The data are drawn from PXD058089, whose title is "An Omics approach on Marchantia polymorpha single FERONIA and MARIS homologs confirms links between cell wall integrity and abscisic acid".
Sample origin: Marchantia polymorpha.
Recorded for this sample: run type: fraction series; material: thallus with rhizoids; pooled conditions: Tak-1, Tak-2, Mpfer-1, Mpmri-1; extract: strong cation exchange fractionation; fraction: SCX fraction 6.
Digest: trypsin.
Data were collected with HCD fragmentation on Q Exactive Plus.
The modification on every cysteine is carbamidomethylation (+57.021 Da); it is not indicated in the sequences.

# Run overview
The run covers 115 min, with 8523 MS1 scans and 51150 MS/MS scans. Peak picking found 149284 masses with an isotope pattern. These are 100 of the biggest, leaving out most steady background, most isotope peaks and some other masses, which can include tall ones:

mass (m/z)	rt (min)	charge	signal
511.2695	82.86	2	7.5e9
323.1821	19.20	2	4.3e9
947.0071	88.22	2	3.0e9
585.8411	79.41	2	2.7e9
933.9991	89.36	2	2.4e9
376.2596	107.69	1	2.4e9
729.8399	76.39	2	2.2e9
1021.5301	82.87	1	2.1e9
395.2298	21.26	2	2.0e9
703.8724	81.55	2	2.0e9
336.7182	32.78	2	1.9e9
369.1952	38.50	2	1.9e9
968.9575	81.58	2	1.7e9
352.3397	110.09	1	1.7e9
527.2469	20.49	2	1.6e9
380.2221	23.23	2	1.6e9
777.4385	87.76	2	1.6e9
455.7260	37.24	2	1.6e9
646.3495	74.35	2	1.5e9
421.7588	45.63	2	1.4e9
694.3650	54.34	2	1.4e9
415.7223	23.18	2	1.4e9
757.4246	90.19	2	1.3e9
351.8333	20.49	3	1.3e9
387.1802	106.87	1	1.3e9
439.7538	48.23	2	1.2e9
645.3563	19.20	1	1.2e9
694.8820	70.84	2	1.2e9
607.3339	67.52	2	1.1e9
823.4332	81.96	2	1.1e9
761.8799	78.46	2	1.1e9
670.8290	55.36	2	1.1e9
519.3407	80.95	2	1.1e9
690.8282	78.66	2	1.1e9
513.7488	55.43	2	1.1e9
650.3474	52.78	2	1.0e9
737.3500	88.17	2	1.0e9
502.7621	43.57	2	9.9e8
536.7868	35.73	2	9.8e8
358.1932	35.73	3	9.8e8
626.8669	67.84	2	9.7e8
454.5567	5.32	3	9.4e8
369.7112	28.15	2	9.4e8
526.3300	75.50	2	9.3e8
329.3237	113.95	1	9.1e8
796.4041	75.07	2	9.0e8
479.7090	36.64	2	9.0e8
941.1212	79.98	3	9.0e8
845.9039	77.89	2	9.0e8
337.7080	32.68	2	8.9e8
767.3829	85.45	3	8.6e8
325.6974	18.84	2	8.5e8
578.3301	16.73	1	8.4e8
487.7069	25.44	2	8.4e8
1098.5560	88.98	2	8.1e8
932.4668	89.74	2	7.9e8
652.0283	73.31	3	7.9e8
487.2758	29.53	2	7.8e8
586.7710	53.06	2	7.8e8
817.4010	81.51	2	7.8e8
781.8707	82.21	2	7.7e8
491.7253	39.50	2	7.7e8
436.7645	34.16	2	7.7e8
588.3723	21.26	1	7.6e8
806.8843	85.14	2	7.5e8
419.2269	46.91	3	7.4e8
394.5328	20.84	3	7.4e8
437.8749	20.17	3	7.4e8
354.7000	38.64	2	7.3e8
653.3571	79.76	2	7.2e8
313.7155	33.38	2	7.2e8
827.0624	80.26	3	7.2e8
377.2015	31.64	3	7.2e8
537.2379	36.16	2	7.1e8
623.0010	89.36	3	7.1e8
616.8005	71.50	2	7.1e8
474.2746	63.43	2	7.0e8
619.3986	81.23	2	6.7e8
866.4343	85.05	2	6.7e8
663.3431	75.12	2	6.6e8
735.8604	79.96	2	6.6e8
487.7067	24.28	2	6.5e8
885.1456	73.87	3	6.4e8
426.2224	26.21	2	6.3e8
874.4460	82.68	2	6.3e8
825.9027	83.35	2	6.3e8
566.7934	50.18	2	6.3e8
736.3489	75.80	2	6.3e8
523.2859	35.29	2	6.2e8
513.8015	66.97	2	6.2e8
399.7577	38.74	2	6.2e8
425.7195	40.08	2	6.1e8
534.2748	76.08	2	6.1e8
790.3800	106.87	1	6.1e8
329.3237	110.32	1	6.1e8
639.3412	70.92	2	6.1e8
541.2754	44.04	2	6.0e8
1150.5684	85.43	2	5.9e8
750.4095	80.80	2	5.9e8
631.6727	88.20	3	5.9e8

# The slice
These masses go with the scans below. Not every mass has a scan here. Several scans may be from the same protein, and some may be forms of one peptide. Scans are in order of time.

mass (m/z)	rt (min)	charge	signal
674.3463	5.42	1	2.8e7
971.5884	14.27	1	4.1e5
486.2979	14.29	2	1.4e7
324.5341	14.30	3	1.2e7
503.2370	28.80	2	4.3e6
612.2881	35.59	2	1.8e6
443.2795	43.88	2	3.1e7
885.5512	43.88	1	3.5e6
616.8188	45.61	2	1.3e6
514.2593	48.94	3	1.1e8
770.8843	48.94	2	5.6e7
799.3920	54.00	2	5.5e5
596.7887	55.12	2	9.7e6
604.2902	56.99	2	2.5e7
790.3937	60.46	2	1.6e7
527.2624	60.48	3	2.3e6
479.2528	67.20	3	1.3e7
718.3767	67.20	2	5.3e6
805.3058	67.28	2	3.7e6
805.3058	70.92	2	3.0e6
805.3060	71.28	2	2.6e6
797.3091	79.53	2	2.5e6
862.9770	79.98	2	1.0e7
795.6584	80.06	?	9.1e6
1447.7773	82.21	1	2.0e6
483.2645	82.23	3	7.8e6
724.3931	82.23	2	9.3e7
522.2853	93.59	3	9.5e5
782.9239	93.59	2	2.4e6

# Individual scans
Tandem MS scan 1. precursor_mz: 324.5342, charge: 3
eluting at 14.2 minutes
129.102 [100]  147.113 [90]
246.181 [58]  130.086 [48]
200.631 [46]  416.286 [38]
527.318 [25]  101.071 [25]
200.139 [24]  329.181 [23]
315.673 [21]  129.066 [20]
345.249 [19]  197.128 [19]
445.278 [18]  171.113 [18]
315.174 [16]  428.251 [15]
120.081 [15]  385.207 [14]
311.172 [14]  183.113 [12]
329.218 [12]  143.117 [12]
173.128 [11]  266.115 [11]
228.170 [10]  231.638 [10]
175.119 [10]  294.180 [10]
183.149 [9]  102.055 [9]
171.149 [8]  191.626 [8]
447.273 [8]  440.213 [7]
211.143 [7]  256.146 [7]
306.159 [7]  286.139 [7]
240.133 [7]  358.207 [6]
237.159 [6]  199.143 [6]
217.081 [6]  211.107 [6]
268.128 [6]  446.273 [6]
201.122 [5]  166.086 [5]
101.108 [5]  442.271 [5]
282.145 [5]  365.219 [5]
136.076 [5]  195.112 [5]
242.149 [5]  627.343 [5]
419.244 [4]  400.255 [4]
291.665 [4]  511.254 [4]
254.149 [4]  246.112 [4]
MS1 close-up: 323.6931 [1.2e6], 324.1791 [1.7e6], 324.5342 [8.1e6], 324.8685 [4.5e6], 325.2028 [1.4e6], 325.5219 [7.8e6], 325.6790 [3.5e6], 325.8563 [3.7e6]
Proposed sequence: AKEVQAVVK
Reliability: very strong
Alternatives: nothing close
Explained peaks:
- imm(Q), 101.071
- imm(K), 101.108
- imm(E), 102.055
- y1-H2O, 129.102
- y1-NH3, 130.086
- internal AV-CO, 143.117
- y1, 147.113
- internal AV, 171.113
- internal VV-CO, 171.149
- y3^2+, 173.128
- b2-NH3, 183.113
- internal VV, 199.143
- b2, 200.139
- y2-H2O, 228.170
- y2, 246.181
- b3-H2O, 311.172
- b3, 329.181
- y3, 345.249
- a4, 400.255
- y4, 416.286
- b4, 428.251
- y5-NH3, 527.318
- b6, 627.343

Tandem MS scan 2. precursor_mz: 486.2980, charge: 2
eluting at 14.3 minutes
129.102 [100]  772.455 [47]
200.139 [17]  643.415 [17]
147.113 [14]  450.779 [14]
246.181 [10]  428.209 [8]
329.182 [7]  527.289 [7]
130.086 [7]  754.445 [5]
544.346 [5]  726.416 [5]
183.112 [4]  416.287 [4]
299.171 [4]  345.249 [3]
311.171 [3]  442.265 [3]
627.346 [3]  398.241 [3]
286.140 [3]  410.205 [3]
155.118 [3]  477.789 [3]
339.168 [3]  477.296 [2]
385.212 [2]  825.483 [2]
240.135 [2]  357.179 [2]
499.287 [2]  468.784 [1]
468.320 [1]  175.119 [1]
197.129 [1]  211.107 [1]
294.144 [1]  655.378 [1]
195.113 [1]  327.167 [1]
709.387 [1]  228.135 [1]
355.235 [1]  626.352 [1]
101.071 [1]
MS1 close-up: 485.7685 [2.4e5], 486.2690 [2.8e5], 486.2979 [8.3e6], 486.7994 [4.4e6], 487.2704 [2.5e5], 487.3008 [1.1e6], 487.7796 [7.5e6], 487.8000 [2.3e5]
The same neutral mass as scan 1, in a different charge state and at about the same time. The peaks in common include scan 1's b2, b3, b6, y1, y2, y3 and y4.
Proposed sequence: AKEVQAVVK
Reliability: very strong
Alternatives: nothing close
Explained peaks:
- imm(Q), 101.071
- y1-H2O, 129.102
- y1-NH3, 130.086
- y1, 147.113
- b2-NH3, 183.112
- b2, 200.139
- internal VQ, 228.135
- y2, 246.181
- internal VQA, 299.171
- b3-H2O, 311.171
- b3, 329.182
- internal EVQ-H2O, 339.168
- y3, 345.249
- internal EVQ, 357.179
- internal VQAV, 398.241
- y4, 416.287
- y8-NH3^2+, 442.265
- y8^2+, 450.779
- p-H2O^2+, 477.296
- p-NH3^2+, 477.789
- y5, 544.346
- b6, 627.346
- y6, 643.415
- b7-NH3, 709.387
- b7, 726.416
- y7-H2O, 754.445
- y7, 772.455
- b8, 825.483

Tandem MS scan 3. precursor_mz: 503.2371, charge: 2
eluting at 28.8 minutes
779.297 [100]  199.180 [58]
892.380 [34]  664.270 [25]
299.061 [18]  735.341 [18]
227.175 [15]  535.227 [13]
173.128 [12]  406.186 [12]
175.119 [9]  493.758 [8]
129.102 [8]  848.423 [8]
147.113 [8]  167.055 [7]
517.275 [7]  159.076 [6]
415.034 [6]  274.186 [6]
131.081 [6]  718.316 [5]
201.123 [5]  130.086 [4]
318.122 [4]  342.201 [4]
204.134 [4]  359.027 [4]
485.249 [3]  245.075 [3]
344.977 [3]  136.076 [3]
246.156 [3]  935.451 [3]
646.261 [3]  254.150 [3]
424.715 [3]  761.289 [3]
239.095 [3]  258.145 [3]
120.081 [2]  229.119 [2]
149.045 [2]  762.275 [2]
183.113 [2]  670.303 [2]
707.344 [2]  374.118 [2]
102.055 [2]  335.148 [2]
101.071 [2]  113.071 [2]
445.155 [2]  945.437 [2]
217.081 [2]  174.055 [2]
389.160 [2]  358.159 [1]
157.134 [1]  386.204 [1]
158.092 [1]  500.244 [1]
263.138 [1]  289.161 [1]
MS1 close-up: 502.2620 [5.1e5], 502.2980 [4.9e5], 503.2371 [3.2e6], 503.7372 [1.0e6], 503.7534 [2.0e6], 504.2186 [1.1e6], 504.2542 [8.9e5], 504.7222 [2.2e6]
Proposed sequence: ILDEEACR
Reliability: very strong
Alternatives: nothing close
Explained peaks:
- imm(E), 102.055
- y1-NH3, 158.092
- y1, 175.119
- a2, 199.180
- internal LD-CO, 201.123
- internal DE-CO, 217.081
- b2, 227.175
- internal LD, 229.119
- internal DE, 245.075
- y2-NH3, 318.122
- y2, 335.148
- b3, 342.201
- internal LDE, 358.159
- internal DEE, 374.118
- y3-NH3, 389.160
- y3, 406.186
- internal DEEA, 445.155
- y4, 535.227
- y5-H2O, 646.261
- y5, 664.270
- y6-H2O, 761.289
- y6-NH3, 762.275
- y6, 779.297
- y7, 892.380

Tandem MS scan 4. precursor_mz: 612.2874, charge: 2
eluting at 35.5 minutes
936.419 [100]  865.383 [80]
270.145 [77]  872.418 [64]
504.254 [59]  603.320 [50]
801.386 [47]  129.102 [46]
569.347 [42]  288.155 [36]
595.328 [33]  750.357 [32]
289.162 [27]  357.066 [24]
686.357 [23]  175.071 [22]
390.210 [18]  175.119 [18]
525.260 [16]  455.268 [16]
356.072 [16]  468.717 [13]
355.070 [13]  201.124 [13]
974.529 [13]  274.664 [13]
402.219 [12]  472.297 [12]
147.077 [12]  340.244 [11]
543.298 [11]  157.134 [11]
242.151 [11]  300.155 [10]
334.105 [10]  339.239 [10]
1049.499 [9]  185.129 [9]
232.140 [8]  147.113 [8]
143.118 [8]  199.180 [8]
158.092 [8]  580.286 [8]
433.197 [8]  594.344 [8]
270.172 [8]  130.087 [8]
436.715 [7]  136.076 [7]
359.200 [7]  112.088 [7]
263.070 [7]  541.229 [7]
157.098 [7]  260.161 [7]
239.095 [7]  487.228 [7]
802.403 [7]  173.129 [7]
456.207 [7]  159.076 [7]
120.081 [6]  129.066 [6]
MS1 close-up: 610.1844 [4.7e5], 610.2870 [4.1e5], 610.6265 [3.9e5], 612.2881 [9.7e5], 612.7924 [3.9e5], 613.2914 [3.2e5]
Proposed sequence: SSIADM(ox)VNTGGR
Reliability: very strong
Alternatives: nothing close
Explained peaks:
- imm(R-NH3), 112.088
- a2, 147.077
- internal IA-CO, 157.134
- y1-NH3, 158.092
- internal TG, 159.076
- internal SI-CO, 173.129
- b2, 175.071
- y1, 175.119
- internal IA, 185.129
- internal SI, 201.124
- y2, 232.140
- a3, 260.161
- internal DM(ox), 263.070
- b3-H2O, 270.145
- b3, 288.155
- y3, 289.162
- internal IAD, 300.155
- internal ADM(ox), 334.105
- y4, 390.210
- y8^2+, 433.197
- y9-CH4SO^2+, 436.715
- b5-H2O, 456.207
- y9^2+, 468.717
- y5-NH3, 487.228
- y5, 504.254
- y10^2+, 525.260
- p-CH4SO^2+, 580.286
- y6, 603.320
- y7-CH4SO, 686.357
- y7, 750.357
- y8-CH4SO, 801.386
- y8, 865.383
- y9-CH4SO, 872.418
- y9, 936.419
- y10, 1049.499

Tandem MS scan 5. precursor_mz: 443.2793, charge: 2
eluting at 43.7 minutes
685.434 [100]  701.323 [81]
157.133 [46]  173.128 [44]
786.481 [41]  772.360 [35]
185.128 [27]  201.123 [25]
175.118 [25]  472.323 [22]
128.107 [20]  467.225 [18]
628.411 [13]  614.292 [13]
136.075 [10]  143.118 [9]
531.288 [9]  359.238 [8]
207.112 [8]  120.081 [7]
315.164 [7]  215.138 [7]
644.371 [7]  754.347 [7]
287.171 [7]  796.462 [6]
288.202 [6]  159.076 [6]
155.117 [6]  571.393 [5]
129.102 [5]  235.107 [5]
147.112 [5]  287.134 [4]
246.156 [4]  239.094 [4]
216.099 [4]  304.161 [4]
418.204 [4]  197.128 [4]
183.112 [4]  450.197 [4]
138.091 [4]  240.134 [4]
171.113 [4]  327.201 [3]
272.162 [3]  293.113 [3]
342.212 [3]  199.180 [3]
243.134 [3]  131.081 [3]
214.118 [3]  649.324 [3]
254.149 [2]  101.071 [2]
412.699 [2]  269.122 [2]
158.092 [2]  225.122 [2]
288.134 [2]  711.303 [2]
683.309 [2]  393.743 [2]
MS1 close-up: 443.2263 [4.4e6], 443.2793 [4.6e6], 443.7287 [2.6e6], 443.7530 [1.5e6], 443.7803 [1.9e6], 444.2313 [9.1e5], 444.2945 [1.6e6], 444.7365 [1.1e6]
Proposed sequence: VTGGVILAR
Reliability: very strong
Alternatives: nothing close
Explained peaks:
- internal TG-CO, 131.081
- internal LA-CO, 157.133
- y1-NH3, 158.092
- internal TG, 159.076
- a2, 173.128
- y1, 175.118
- b2-H2O, 183.112
- internal LA, 185.128
- b2, 201.123
- internal GGV, 214.118
- internal TGG, 216.099
- b3-H2O, 240.134
- y2, 246.156
- a4, 287.171
- b4, 315.164
- internal GGVI, 327.201
- y3-NH3, 342.212
- y3, 359.238
- y8^2+, 393.743
- y4, 472.323
- y5, 571.393
- y6, 628.411
- y7, 685.434
- y8, 786.481

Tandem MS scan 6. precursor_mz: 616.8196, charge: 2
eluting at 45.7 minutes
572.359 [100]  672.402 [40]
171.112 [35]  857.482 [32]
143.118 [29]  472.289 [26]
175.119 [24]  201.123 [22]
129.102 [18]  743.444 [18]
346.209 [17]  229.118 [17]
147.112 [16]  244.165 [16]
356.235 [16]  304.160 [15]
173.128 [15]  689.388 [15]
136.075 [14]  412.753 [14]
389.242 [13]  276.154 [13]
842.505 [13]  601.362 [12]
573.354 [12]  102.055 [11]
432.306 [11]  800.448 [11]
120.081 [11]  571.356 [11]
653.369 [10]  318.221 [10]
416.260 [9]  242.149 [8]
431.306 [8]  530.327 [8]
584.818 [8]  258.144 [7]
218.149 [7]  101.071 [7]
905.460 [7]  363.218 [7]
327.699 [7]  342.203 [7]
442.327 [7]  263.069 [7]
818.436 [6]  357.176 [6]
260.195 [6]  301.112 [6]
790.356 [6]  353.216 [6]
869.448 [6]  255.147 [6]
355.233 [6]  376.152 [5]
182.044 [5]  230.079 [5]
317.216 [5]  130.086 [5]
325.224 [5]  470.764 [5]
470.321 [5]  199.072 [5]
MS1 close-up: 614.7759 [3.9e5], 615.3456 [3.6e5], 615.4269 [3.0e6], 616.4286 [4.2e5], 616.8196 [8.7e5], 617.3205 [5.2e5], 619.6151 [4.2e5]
Proposed sequence: IDM(ox)GGAAAAIGAAK
Reliability: very strong
Alternatives: nothing close
Explained peaks:
- y1-H2O, 129.102
- y1-NH3, 130.086
- y1, 147.112
- a2, 201.123
- y2, 218.149
- b2, 229.118
- internal AIG, 242.149
- y4, 346.209
- b3, 376.152
- y6, 530.327
- p-CH4SO^2+, 584.818
- y7, 601.362
- y8, 672.402
- y9, 743.444
- y11, 857.482

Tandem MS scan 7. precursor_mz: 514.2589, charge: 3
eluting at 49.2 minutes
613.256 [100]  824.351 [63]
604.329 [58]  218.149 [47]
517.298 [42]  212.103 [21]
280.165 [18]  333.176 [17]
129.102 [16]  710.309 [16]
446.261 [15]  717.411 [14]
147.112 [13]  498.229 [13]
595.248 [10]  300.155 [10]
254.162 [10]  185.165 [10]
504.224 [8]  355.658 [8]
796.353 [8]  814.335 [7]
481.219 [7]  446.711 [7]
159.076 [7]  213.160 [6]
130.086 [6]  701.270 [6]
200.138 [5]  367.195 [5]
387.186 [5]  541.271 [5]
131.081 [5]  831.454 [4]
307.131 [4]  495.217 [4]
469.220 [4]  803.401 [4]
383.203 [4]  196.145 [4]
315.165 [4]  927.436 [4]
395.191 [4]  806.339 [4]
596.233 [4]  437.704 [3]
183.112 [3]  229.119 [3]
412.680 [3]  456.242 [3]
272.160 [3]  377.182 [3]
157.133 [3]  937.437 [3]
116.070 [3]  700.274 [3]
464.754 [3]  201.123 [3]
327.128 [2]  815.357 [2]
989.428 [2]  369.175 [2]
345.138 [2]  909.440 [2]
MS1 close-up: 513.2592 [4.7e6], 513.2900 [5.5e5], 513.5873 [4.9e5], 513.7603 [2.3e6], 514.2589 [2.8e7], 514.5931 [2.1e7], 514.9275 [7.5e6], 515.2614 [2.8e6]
Proposed sequence: RPEDDPNLSALDAK
Reliability: very strong
Alternatives: nothing close
Explained peaks:
- y1-H2O, 129.102
- y1-NH3, 130.086
- internal SA-CO, 131.081
- y1, 147.112
- internal SA, 159.076
- y2-H2O, 200.138
- y2-NH3, 201.123
- internal PN, 212.103
- y2, 218.149
- internal LD, 229.119
- b2, 254.162
- internal LSA, 272.160
- internal ALD, 300.155
- b5^2+, 307.131
- y3-H2O, 315.165
- internal DPN, 327.128
- y3, 333.176
- b6^2+, 355.658
- b3, 383.203
- internal SALD, 387.186
- b7^2+, 412.680
- y4, 446.261
- y9-NH3^2+, 456.242
- y9^2+, 464.754
- b8^2+, 469.220
- b4, 498.229
- b9-NH3^2+, 504.224
- y5, 517.298
- b5-H2O, 595.248
- b5-NH3, 596.233
- y6, 604.329
- b5, 613.256
- b6, 710.309
- y7, 717.411
- a7, 796.353
- b7-H2O, 806.339
- b7, 824.351
- y8, 831.454
- a8, 909.440
- b8, 937.437

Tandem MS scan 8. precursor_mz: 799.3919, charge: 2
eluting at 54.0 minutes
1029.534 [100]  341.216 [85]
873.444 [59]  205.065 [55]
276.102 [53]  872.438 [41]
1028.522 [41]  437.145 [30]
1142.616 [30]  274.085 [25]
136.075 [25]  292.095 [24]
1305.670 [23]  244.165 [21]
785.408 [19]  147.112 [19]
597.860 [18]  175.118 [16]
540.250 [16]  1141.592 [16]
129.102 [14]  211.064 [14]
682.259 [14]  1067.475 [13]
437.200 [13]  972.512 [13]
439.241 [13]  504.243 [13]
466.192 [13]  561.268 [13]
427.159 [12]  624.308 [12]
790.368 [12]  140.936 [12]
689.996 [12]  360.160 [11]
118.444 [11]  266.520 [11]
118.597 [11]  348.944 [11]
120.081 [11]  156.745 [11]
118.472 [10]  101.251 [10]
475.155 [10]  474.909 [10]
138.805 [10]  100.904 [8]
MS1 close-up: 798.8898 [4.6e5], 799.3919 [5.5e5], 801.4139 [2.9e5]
Proposed sequence: M(ox)GSYLGVSAASTNPPK isolated at M+2
Reliability: very strong
Alternatives: nothing close
Explained peaks:
- y1-H2O, 129.102
- imm(Y), 136.075
- y1, 147.112
- b2, 205.065
- y2, 244.165
- b3-H2O, 274.085
- b3, 292.095
- y3, 341.216
- b4-H2O, 437.145
- b5-CH4SO, 504.243
- b6-CH4SO, 561.268
- y8, 785.408
- y9, 872.438
- y9 isotope, 873.444
- y11, 1028.522
- y11 isotope, 1029.534

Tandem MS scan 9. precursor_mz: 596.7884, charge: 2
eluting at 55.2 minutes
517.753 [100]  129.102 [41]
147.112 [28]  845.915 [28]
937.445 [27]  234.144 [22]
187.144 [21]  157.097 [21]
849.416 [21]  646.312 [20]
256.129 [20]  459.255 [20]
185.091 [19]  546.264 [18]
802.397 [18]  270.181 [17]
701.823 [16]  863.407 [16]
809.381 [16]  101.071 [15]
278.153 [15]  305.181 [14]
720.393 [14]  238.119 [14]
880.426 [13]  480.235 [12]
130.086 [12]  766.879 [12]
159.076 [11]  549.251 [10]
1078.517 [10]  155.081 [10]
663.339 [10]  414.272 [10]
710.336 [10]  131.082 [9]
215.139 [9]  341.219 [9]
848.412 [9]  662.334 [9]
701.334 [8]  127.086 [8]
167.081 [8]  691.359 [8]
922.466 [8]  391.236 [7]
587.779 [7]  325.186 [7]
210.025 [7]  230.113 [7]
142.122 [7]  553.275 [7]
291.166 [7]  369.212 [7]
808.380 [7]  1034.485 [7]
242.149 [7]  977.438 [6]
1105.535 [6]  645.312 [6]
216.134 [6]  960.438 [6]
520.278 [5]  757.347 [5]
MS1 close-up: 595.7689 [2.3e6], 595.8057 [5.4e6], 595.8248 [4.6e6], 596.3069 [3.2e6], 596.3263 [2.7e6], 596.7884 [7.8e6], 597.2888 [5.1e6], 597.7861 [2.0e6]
Proposed sequence: TGPGCSIEIMK
Reliability: very strong
Alternatives: nothing close
Explained peaks:
- y1-H2O, 129.102
- y1-NH3, 130.086
- a2, 131.082
- y1, 147.112
- b2, 159.076
- b3-H2O, 238.119
- b3, 256.129
- y2, 278.153
- y3, 391.236
- y9^2+, 517.753
- y4, 520.278
- y10^2+, 546.264
- p-H2O^2+, 587.779
- y6, 720.393
- y7, 880.426
- y8, 937.445
Likely also present: ITQWLEESGK, charge 2, m/z 595.81; its peaks: b2 215.139, y3 291.166, y5 549.251, y6 662.334, y7 848.412

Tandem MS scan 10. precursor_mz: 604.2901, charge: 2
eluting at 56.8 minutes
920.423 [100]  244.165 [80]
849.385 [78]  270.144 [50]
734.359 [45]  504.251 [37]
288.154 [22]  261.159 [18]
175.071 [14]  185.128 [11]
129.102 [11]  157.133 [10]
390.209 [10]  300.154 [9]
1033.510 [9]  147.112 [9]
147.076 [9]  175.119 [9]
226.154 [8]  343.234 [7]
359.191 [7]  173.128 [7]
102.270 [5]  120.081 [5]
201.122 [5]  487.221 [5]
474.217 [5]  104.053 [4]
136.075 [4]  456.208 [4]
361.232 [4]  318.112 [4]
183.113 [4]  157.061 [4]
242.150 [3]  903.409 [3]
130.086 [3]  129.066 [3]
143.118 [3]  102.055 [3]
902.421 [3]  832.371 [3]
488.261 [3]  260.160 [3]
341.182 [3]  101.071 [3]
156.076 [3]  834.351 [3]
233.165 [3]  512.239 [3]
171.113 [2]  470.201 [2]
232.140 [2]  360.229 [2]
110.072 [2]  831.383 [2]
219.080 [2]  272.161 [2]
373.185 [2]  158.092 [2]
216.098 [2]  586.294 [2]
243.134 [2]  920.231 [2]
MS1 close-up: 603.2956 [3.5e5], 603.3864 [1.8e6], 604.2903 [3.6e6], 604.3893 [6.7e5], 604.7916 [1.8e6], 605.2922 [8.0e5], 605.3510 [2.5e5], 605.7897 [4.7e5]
Relative to scan 4, this peptide measures about 15.99 Da lighter. Recurring here: that scan's b2, b3, y1, y2, y4 and y5. Shifted by that mass: scan 4's y7 to 734.359, y8 to 849.385, y9 to 920.423, y10 to 1033.510.
Proposed sequence: SSIADMVNTGGR
Reliability: very strong
Alternatives: nothing close
Explained peaks:
- imm(M), 104.053
- a2, 147.076
- b2-H2O, 157.061
- internal IA-CO, 157.133
- y1-NH3, 158.092
- internal SI-CO, 173.128
- b2, 175.071
- y1, 175.119
- internal SI-H2O, 183.113
- internal IA, 185.128
- internal SI, 201.122
- internal NT, 216.098
- y2, 232.140
- a3, 260.160
- b3-H2O, 270.144
- internal SIA, 272.161
- b3, 288.154
- internal IAD, 300.154
- internal ADM, 318.112
- b4-H2O, 341.182
- b4, 359.191
- y4-NH3, 373.185
- y4, 390.209
- b5-H2O, 456.208
- b5, 474.217
- y5-NH3, 487.221
- y5, 504.251
- y6-NH3, 586.294
- y7, 734.359
- y8-H2O, 831.383
- y8, 849.385
- y9, 920.423
- y10, 1033.510

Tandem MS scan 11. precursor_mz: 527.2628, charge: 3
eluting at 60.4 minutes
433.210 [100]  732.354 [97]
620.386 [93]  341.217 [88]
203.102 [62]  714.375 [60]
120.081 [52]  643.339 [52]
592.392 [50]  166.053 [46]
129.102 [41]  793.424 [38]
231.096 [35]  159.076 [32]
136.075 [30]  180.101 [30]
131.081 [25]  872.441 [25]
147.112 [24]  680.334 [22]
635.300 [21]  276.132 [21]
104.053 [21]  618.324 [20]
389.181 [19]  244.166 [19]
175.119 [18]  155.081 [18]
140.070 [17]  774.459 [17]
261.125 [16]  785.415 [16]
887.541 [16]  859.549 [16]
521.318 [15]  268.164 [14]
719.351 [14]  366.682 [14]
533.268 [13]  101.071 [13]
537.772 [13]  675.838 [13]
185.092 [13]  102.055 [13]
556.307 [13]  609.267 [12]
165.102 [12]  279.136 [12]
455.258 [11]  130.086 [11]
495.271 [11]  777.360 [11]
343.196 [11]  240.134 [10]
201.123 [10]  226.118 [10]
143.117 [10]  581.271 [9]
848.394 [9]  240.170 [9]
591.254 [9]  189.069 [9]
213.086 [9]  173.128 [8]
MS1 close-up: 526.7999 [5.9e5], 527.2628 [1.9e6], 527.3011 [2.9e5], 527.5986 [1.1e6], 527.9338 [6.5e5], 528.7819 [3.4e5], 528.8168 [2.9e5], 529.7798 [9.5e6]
Proposed sequence: MGSYLGVSAASTNPPK
Reliability: very strong
Alternatives: nothing close
Explained peaks:
- imm(M), 104.053
- y1-H2O, 129.102
- y1-NH3, 130.086
- imm(Y), 136.075
- y1, 147.112
- b2, 189.069
- y2, 244.166
- y3, 341.217
- y4, 455.258
- y5, 556.307
- a6, 581.271
- b6-H2O, 591.254
- b6, 609.267
- y6, 643.339
- y7, 714.375
- b8-H2O, 777.360
- y8, 785.415
- b9-H2O, 848.394
- y9, 872.441

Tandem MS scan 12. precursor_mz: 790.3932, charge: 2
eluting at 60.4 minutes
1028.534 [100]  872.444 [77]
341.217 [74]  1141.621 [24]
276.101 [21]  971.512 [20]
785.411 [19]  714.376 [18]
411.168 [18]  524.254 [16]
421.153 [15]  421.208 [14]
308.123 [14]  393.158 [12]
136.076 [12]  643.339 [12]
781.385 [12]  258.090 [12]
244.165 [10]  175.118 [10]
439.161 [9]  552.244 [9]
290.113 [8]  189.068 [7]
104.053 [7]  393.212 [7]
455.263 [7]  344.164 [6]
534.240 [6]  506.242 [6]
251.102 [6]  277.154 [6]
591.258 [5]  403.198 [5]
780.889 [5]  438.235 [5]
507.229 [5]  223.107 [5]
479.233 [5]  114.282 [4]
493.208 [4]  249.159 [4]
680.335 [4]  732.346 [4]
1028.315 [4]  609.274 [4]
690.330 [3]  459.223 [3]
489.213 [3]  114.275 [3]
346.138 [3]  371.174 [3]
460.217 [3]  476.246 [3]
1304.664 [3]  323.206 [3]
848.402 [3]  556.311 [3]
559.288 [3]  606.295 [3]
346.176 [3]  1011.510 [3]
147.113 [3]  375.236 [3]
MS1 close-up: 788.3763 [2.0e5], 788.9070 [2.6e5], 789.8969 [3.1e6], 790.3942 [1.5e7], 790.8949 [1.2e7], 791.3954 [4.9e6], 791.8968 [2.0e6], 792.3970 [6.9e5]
The same neutral mass as scan 11, in a different charge state and at about the same time. Shared peaks include scan 11's y2, y3, y4, y5, y6, y7, y8 and y9.
Proposed sequence: MGSYLGVSAASTNPPK
Reliability: very strong
Alternatives: nothing close
Explained peaks:
- imm(M), 104.053
- imm(Y), 136.076
- y1, 147.113
- b2, 189.068
- internal SY-CO, 223.107
- y2, 244.165
- internal YL-CO, 249.159
- internal SY, 251.102
- b3-H2O, 258.090
- b3, 276.101
- internal YL, 277.154
- internal GSY-H2O, 290.113
- internal GSY, 308.123
- y3-H2O, 323.206
- y3, 341.217
- y8^2+, 393.212
- a4, 411.168
- b4-H2O, 421.153
- internal GSYL, 421.208
- y4-NH3, 438.235
- b4, 439.161
- y4, 455.263
- a5, 524.254
- b5-H2O, 534.240
- b5, 552.244
- y5, 556.311
- b6-H2O, 591.258
- b6, 609.274
- y6, 643.339
- b7-H2O, 690.330
- y7, 714.376
- p-H2O^2+, 781.385
- y8, 785.411
- b9-H2O, 848.402
- y9, 872.444
- y10, 971.512
- y11-NH3, 1011.510
- y11, 1028.534
- y12, 1141.621
- y13, 1304.664

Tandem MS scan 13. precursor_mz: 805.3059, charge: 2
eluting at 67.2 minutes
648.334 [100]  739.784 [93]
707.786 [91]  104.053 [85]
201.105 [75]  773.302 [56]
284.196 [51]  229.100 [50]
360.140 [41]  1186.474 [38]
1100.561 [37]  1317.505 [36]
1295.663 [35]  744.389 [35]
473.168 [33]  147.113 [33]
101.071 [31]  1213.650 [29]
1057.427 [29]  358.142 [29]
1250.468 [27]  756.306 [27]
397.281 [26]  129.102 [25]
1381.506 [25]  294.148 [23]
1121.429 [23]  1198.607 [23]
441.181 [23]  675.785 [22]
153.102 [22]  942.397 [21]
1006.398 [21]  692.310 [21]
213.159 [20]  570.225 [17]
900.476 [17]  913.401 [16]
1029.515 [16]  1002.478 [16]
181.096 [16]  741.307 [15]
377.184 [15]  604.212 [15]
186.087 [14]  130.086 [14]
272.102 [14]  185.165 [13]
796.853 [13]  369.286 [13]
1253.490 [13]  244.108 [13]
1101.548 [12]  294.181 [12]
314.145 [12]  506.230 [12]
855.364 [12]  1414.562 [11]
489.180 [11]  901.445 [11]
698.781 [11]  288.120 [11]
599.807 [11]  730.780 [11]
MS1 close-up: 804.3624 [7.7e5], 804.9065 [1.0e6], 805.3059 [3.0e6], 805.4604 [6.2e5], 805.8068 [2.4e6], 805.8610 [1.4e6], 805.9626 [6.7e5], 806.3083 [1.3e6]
Proposed sequence: MPMEDSYWEM(ox)M(ox)K
Reliability: very strong
Alternatives: nothing close
Explained peaks:
- imm(M), 104.053
- y1-H2O, 129.102
- y1-NH3, 130.086
- y1, 147.113
- a2, 201.105
- b2, 229.100
- y2, 294.148
- internal PME, 358.142
- b3, 360.140
- y3-CH4SO, 377.184
- y3, 441.181
- internal PMED, 473.168
- b4, 489.180
- y4-CH4SO, 506.230
- y4, 570.225
- b5, 604.212
- y5-CH4SO, 692.310
- y11-CH4SO^2+, 707.786
- y11-H2O^2+, 730.780
- y11^2+, 739.784
- y5, 756.306
- p-CH4SO^2+, 773.302
- y6-CH4SO, 855.364
- y7-CH4SO, 942.397
- y7, 1006.398
- y8-CH4SO, 1057.427
- y8, 1121.429
- y9-CH4SO, 1186.474
- y9, 1250.468
- y10-CH4SO, 1317.505
- y10, 1381.506
- y11-CH4SO, 1414.562

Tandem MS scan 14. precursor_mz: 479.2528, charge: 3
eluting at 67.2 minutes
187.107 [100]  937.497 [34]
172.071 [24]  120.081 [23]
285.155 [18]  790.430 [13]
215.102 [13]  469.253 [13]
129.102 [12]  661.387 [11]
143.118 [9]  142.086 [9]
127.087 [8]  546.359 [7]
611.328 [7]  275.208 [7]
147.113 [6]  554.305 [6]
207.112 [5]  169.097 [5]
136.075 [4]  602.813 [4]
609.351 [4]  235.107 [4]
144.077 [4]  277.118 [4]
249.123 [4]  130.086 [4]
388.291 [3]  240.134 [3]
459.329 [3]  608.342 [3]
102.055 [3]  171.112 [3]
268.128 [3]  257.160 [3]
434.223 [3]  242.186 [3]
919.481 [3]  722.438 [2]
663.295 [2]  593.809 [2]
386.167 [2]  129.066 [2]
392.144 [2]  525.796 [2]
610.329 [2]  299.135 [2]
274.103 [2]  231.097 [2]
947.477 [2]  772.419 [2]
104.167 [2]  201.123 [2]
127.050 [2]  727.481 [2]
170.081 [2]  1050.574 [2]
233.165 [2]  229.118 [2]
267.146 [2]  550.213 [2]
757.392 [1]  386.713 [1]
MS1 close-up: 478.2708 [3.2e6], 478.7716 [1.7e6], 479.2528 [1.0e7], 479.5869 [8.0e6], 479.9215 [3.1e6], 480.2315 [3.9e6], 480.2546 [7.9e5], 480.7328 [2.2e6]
Proposed sequence: DVNGIFEDSALKK
Reliability: very strong
Alternatives: nothing close
Explained peaks:
- imm(E), 102.055
- imm(F), 120.081
- y1-H2O, 129.102
- y1-NH3, 130.086
- internal GI-CO, 143.118
- internal NG-CO, 144.077
- y1, 147.113
- internal GI, 171.112
- internal NG, 172.071
- a2, 187.107
- b2, 215.102
- internal LK, 242.186
- internal FE-CO, 249.123
- internal DSA, 274.103
- y2, 275.208
- internal FE, 277.118
- internal NGI, 285.155
- b4, 386.167
- y7-H2O^2+, 386.713
- y3, 388.291
- internal FED, 392.144
- y4, 459.329
- y8^2+, 469.253
- y9^2+, 525.796
- y5, 546.359
- y10^2+, 554.305
- y11-NH3^2+, 602.813
- y11^2+, 611.328
- y6, 661.387
- y7-H2O, 772.419
- y7, 790.430
- y8-H2O, 919.481
- y8, 937.497
- y9, 1050.574

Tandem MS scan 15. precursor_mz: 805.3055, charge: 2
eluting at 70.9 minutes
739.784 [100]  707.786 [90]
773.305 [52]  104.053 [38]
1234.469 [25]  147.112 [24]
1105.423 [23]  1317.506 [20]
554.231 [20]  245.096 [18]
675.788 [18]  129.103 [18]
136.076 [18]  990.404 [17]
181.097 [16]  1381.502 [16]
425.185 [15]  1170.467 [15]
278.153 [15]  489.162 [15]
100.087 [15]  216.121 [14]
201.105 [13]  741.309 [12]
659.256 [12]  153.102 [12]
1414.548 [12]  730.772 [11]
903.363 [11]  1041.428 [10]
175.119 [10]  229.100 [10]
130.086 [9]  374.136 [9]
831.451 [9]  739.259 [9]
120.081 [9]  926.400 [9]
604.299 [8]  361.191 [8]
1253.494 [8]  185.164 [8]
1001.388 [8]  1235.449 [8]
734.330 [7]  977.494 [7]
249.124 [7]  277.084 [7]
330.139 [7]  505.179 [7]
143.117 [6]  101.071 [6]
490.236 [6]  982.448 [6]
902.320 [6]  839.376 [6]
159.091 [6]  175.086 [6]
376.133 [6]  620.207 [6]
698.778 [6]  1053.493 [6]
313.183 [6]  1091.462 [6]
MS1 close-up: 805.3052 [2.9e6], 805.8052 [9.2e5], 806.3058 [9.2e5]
The same precursor as scan 13, but 4 min later. A modification may sit on another residue here, which would move the fragments between the two sites. Shared peaks include that scan's b2, y1, y10 and y11^2+.
Proposed sequence: MPM(ox)EDSYWEM(ox)MK
Reliability: strong
Alternatives: MPM(ox)EDSYWEMM(ox)K [very weak]
Explained peaks (first sequence):
- imm(M), 104.053
- y1-H2O, 129.103
- y1-NH3, 130.086
- imm(Y), 136.076
- y1, 147.112
- imm(W), 159.091
- a2, 201.105
- b2, 229.100
- internal PM(ox), 245.096
- internal M(ox)E, 277.084
- y2, 278.153
- y3-CH4SO, 361.191
- internal PM(ox)E, 374.136
- b3, 376.133
- y3, 425.185
- internal PM(ox)ED, 489.162
- b4, 505.179
- y4, 554.231
- b5, 620.207
- y11-CH4SO^2+, 707.786
- y11-H2O^2+, 730.772
- internal PM(ox)EDSY, 739.259
- y11^2+, 739.784
- p-CH4SO^2+, 773.305
- y6-CH4SO, 839.376
- y6, 903.363
- y7-CH4SO, 926.400
- y7, 990.404
- y8-CH4SO, 1041.428
- y8, 1105.423
- y9-CH4SO, 1170.467
- y9, 1234.469
- y10-CH4SO, 1317.506
- y10, 1381.502

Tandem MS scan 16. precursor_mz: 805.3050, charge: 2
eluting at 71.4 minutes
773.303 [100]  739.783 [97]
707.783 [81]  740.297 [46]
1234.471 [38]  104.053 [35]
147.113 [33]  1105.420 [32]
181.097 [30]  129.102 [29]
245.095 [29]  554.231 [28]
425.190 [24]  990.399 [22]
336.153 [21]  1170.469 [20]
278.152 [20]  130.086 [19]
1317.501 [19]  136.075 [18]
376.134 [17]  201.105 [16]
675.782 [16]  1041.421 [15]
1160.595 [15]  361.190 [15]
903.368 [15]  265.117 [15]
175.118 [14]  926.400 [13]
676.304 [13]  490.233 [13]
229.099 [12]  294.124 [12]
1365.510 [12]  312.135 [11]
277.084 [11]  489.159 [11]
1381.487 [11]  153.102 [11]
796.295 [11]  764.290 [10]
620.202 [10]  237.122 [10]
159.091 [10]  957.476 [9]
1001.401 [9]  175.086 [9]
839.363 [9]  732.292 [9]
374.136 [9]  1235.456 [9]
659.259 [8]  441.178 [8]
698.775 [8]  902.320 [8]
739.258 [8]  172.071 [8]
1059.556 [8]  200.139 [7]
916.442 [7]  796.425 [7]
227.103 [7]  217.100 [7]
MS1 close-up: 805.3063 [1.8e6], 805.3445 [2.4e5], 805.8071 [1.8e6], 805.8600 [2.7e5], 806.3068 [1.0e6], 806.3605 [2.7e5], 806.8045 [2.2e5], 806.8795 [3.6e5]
The same precursor as scan 15. Recurring here: scan 15's y3, y4, y6, y7, y8, y9, y10 and y11^2+.
Proposed sequence: MPM(ox)EDSYWEM(ox)MK
Reliability: strong
Alternatives: M(ox)PMEDSYWEM(ox)MK [very weak]
Explained peaks (first sequence):
- imm(M), 104.053
- y1-H2O, 129.102
- y1-NH3, 130.086
- imm(Y), 136.075
- y1, 147.113
- imm(W), 159.091
- a2, 201.105
- internal PM(ox)-CO, 217.100
- b2, 229.099
- internal PM(ox), 245.095
- internal M(ox)E, 277.084
- y2, 278.152
- b3-CH4SO, 312.135
- y3-CH4SO, 361.190
- internal PM(ox)E, 374.136
- b3, 376.134
- y3, 425.190
- b4-CH4SO, 441.178
- internal PM(ox)ED, 489.159
- y4-CH4SO, 490.233
- y4, 554.231
- b5, 620.202
- y5-CH4SO, 676.304
- y11-CH4SO^2+, 707.783
- internal PM(ox)EDSY, 739.258
- y11^2+, 739.783
- y5, 740.297
- p-CH4SO^2+, 773.303
- p-H2O^2+, 796.295
- y6, 903.368
- y7-CH4SO, 926.400
- y7, 990.399
- y8, 1105.420
- y9-CH4SO, 1170.469
- y9, 1234.471
- y10-CH4SO, 1317.501
- y10, 1381.487

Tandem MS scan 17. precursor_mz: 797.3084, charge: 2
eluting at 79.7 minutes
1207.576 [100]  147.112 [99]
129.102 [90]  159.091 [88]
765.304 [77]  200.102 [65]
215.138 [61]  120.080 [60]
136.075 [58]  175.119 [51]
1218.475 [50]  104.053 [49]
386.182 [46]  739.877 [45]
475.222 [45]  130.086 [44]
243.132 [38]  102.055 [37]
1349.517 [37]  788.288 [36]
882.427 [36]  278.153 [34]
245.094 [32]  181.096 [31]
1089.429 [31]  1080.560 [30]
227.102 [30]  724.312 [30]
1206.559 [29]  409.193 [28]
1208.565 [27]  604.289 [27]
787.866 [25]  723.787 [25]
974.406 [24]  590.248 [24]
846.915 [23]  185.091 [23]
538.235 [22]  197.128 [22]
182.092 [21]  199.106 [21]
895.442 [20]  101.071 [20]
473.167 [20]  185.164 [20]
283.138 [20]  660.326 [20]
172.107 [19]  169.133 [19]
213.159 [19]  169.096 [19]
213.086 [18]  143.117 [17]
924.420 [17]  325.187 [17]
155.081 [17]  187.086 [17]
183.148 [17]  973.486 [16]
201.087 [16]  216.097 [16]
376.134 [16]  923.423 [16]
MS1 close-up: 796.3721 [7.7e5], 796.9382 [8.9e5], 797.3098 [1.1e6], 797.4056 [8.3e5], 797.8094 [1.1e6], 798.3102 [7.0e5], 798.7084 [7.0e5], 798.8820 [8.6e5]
Against scan 16, the neutral mass is about 15.99 Da lighter. Recurring here: scan 16's b3, y1 and y2. Shifted by that mass: scan 16's y3 to 409.193, y4 to 538.235, y5 to 724.312, y7 to 974.406, y8 to 1089.429.
Proposed sequence: M(ox)PMEDSYWEMMK
Reliability: very strong
Alternatives: nothing close
Explained peaks:
- imm(E), 102.055
- imm(M), 104.053
- y1-H2O, 129.102
- y1-NH3, 130.086
- imm(Y), 136.075
- y1, 147.112
- imm(W), 159.091
- b2-CH4SO, 181.096
- b2, 245.094
- y2, 278.153
- b3, 376.134
- y3, 409.193
- internal PMED, 473.167
- y4, 538.235
- y11^2+, 723.787
- y5, 724.312
- p-CH4SO^2+, 765.304
- y7, 974.406
- y8, 1089.429
- y9, 1218.475
- y10, 1349.517

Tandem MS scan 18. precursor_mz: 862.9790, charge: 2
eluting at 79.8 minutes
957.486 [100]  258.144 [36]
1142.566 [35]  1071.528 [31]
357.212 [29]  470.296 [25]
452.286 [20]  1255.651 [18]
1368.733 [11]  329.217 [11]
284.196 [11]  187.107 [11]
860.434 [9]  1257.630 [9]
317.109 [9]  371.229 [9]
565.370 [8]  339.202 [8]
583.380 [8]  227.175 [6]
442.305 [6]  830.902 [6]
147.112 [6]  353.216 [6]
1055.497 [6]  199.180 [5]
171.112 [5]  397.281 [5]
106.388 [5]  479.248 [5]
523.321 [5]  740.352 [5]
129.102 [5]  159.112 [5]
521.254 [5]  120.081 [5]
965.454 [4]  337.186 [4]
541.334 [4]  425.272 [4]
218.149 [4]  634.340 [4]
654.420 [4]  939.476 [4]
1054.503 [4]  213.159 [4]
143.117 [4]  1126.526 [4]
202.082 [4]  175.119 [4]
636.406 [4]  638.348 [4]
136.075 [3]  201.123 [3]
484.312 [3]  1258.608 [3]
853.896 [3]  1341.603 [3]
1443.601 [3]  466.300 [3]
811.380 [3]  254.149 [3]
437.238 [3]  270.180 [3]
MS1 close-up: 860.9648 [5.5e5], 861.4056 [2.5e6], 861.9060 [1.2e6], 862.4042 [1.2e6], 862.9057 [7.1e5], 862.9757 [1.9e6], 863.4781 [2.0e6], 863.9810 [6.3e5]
Proposed sequence: SVAVLIANPPELSSEAK
Reliability: very strong
Alternatives: nothing close
Explained peaks:
- y1-H2O, 129.102
- internal VA-CO, 143.117
- y1, 147.112
- a2, 159.112
- internal VA, 171.112
- b2, 187.107
- internal LI-CO, 199.180
- y2-NH3, 201.123
- internal VL, 213.159
- y2, 218.149
- internal LI, 227.175
- b3, 258.144
- internal VAV, 270.180
- internal AVL, 284.196
- a4, 329.217
- b4-H2O, 339.202
- b4, 357.212
- internal AVLI, 397.281
- internal PPEL, 437.238
- b5-H2O, 452.286
- b5, 470.296
- y9^2+, 479.248
- y5, 521.254
- b6-H2O, 565.370
- b6, 583.380
- y6, 634.340
- b7-H2O, 636.406
- b7, 654.420
- y8, 860.434
- y9-H2O, 939.476
- y9, 957.486
- y10-NH3, 1054.503
- y10, 1071.528
- y11, 1142.566
- y12, 1255.651
- y13, 1368.733

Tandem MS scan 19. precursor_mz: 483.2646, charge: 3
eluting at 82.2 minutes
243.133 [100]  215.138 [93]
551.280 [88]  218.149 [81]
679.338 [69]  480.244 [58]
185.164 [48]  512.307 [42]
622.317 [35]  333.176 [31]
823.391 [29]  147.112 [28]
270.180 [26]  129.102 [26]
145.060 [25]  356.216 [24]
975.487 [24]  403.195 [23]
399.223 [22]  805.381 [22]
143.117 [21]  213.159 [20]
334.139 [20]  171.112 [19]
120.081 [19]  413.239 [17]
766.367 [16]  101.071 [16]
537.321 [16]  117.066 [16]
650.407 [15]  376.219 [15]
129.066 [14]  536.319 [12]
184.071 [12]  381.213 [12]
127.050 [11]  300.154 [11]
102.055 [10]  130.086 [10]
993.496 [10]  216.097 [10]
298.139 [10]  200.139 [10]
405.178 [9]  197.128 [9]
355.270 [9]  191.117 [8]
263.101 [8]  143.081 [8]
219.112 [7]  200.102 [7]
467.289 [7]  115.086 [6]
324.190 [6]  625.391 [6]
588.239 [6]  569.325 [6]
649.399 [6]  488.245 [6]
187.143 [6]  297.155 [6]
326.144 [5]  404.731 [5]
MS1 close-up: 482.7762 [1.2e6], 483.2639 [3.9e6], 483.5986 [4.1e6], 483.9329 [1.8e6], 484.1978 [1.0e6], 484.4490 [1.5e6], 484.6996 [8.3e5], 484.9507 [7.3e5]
Proposed sequence: LEIVGLGSGAAFDAK
Reliability: very strong
Alternatives: nothing close
Explained peaks:
- internal GA-CO, 101.071
- imm(E), 102.055
- internal AA-CO, 115.086
- internal GS-CO, 117.066
- imm(F), 120.081
- internal GS-H2O, 127.050
- internal GA, 129.066
- y1-H2O, 129.102
- y1-NH3, 130.086
- internal AA, 143.081
- internal GL-CO, 143.117
- internal GS, 145.060
- y1, 147.112
- internal GL, 171.112
- internal IV-CO, 185.164
- internal AF-CO, 191.117
- internal GAA, 200.102
- y2-H2O, 200.139
- internal IV, 213.159
- a2, 215.138
- internal SGA, 216.097
- y2, 218.149
- internal AF, 219.112
- b2, 243.133
- internal FD, 263.101
- internal IVG, 270.180
- y3, 333.176
- internal AFD, 334.139
- b3, 356.216
- internal EIVG, 399.223
- y9-H2O^2+, 403.195
- internal AAFD, 405.178
- y4, 480.244
- y11-H2O^2+, 488.245
- b5, 512.307
- y5, 551.280
- y6, 622.317
- b6, 625.391
- y7, 679.338
- y8, 766.367
- y9-H2O, 805.381
- y9, 823.391
- y11-H2O, 975.487
- y11, 993.496

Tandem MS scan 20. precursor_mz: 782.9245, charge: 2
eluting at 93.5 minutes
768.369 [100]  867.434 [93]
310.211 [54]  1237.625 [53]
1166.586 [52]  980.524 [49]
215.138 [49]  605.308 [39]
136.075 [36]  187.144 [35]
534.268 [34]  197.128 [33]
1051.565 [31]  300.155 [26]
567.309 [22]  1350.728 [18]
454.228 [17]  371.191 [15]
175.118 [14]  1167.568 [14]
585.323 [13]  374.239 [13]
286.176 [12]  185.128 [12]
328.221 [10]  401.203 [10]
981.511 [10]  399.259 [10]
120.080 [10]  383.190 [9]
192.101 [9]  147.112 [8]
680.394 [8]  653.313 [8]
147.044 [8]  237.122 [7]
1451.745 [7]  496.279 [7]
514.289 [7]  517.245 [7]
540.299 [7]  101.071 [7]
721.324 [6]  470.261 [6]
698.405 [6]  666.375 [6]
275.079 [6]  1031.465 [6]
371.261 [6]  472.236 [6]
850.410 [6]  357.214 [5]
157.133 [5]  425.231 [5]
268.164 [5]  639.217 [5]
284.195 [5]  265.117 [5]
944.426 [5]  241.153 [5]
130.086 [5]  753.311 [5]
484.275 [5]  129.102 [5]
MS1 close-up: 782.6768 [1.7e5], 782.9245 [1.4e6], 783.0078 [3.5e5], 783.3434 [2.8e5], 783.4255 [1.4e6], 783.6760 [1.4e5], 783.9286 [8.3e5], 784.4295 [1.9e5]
Proposed sequence: LTLADALVYACNLK
Reliability: very strong
Alternatives: nothing close
Explained peaks:
- y1-H2O, 129.102
- y1-NH3, 130.086
- imm(Y), 136.075
- y1, 147.112
- internal LA-CO, 157.133
- internal LA, 185.128
- a2, 187.144
- b2-H2O, 197.128
- b2, 215.138
- internal TLA-H2O, 268.164
- internal CN, 275.079
- internal ALV, 284.195
- internal TLA, 286.176
- internal LAD, 300.155
- b3-H2O, 310.211
- b3, 328.221
- y3-NH3, 357.214
- internal LADA, 371.191
- a4, 371.261
- y3, 374.239
- b4, 399.259
- internal TLAD, 401.203
- b5-H2O, 496.279
- b5, 514.289
- y4-NH3, 517.245
- y4, 534.268
- b6-H2O, 567.309
- b6, 585.323
- y5, 605.308
- b7-H2O, 680.394
- b7, 698.405
- y6, 768.369
- y7-NH3, 850.410
- y7, 867.434
- y8, 980.524
- y9, 1051.565
- y10, 1166.586
- y11, 1237.625
- y13, 1451.745

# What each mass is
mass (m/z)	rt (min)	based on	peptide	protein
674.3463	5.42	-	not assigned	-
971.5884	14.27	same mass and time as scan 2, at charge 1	AKEVQAVVK	Uncharacterized protein (A0A176WBD5)
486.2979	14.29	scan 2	AKEVQAVVK	Uncharacterized protein (A0A176WBD5)
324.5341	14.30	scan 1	AKEVQAVVK	Uncharacterized protein (A0A176WBD5)
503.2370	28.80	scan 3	ILDEEACR	Cytosol aminopeptidase domain-containing protein (A0A176WSD8)
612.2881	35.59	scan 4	SSIADM(ox)VNTGGR	Cytosol aminopeptidase domain-containing protein (A0A176WSD8)
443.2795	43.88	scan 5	VTGGVILAR	Cytosol aminopeptidase domain-containing protein (A0A176WSD8)
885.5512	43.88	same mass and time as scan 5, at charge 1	VTGGVILAR	Cytosol aminopeptidase domain-containing protein (A0A176WSD8)
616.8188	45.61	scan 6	IDM(ox)GGAAAAIGAAK	Cytosol aminopeptidase domain-containing protein (A0A176WSD8)
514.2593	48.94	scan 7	RPEDDPNLSALDAK	Uncharacterized protein (A0A176WBD5)
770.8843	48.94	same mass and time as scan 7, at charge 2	RPEDDPNLSALDAK	Uncharacterized protein (A0A176WBD5)
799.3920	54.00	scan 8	M(ox)GSYLGVSAASTNPPK isolated at M+2	Cytosol aminopeptidase domain-containing protein (A0A176WSD8)
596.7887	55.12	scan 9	TGPGCSIEIMK	Cytosol aminopeptidase domain-containing protein (A0A176WSD8)
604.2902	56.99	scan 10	SSIADMVNTGGR	Cytosol aminopeptidase domain-containing protein (A0A176WSD8)
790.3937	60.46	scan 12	MGSYLGVSAASTNPPK	Cytosol aminopeptidase domain-containing protein (A0A176WSD8)
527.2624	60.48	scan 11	MGSYLGVSAASTNPPK	Cytosol aminopeptidase domain-containing protein (A0A176WSD8)
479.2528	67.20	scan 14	DVNGIFEDSALKK	Cytosol aminopeptidase domain-containing protein (A0A176WSD8)
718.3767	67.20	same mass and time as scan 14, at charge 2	DVNGIFEDSALKK	Cytosol aminopeptidase domain-containing protein (A0A176WSD8)
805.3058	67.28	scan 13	MPMEDSYWEM(ox)M(ox)K	Cytosol aminopeptidase domain-containing protein (A0A176WSD8)
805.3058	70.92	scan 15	MPM(ox)EDSYWEM(ox)MK (site uncertain)	Cytosol aminopeptidase domain-containing protein (A0A176WSD8)
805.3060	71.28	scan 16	MPM(ox)EDSYWEM(ox)MK (site uncertain)	Cytosol aminopeptidase domain-containing protein (A0A176WSD8)
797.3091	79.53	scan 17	M(ox)PMEDSYWEMMK	Cytosol aminopeptidase domain-containing protein (A0A176WSD8)
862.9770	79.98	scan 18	SVAVLIANPPELSSEAK	Cytosol aminopeptidase domain-containing protein (A0A176WSD8)
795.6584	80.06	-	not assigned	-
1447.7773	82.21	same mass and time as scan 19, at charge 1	LEIVGLGSGAAFDAK	Cytosol aminopeptidase domain-containing protein (A0A176WSD8)
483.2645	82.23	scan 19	LEIVGLGSGAAFDAK	Cytosol aminopeptidase domain-containing protein (A0A176WSD8)
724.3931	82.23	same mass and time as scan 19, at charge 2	LEIVGLGSGAAFDAK	Cytosol aminopeptidase domain-containing protein (A0A176WSD8)
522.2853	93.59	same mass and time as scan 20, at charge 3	LTLADALVYACNLK	Cytosol aminopeptidase domain-containing protein (A0A176WSD8)
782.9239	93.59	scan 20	LTLADALVYACNLK	Cytosol aminopeptidase domain-containing protein (A0A176WSD8)

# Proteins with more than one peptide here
- Scans 1, 2 and 7: 2 peptides of Uncharacterized protein (AXG93_4486s1060, A0A176WBD5). These scans cover residues 261-274 and 296-304 of its 315 residues.
- Scans 3, 4, 5, 6, 8, 9, 10, 11, 12, 13, 14, 15, 16, 17, 18, 19 and 20: 11 peptides of Cytosol aminopeptidase domain-containing protein (AXG93_1154s2100, A0A176WSD8). These scans cover residues 348-360, 432-448, 481-495, 502-510, 544-551, 555-570, 605-629, 682-695 and 745-768 of its 824 residues.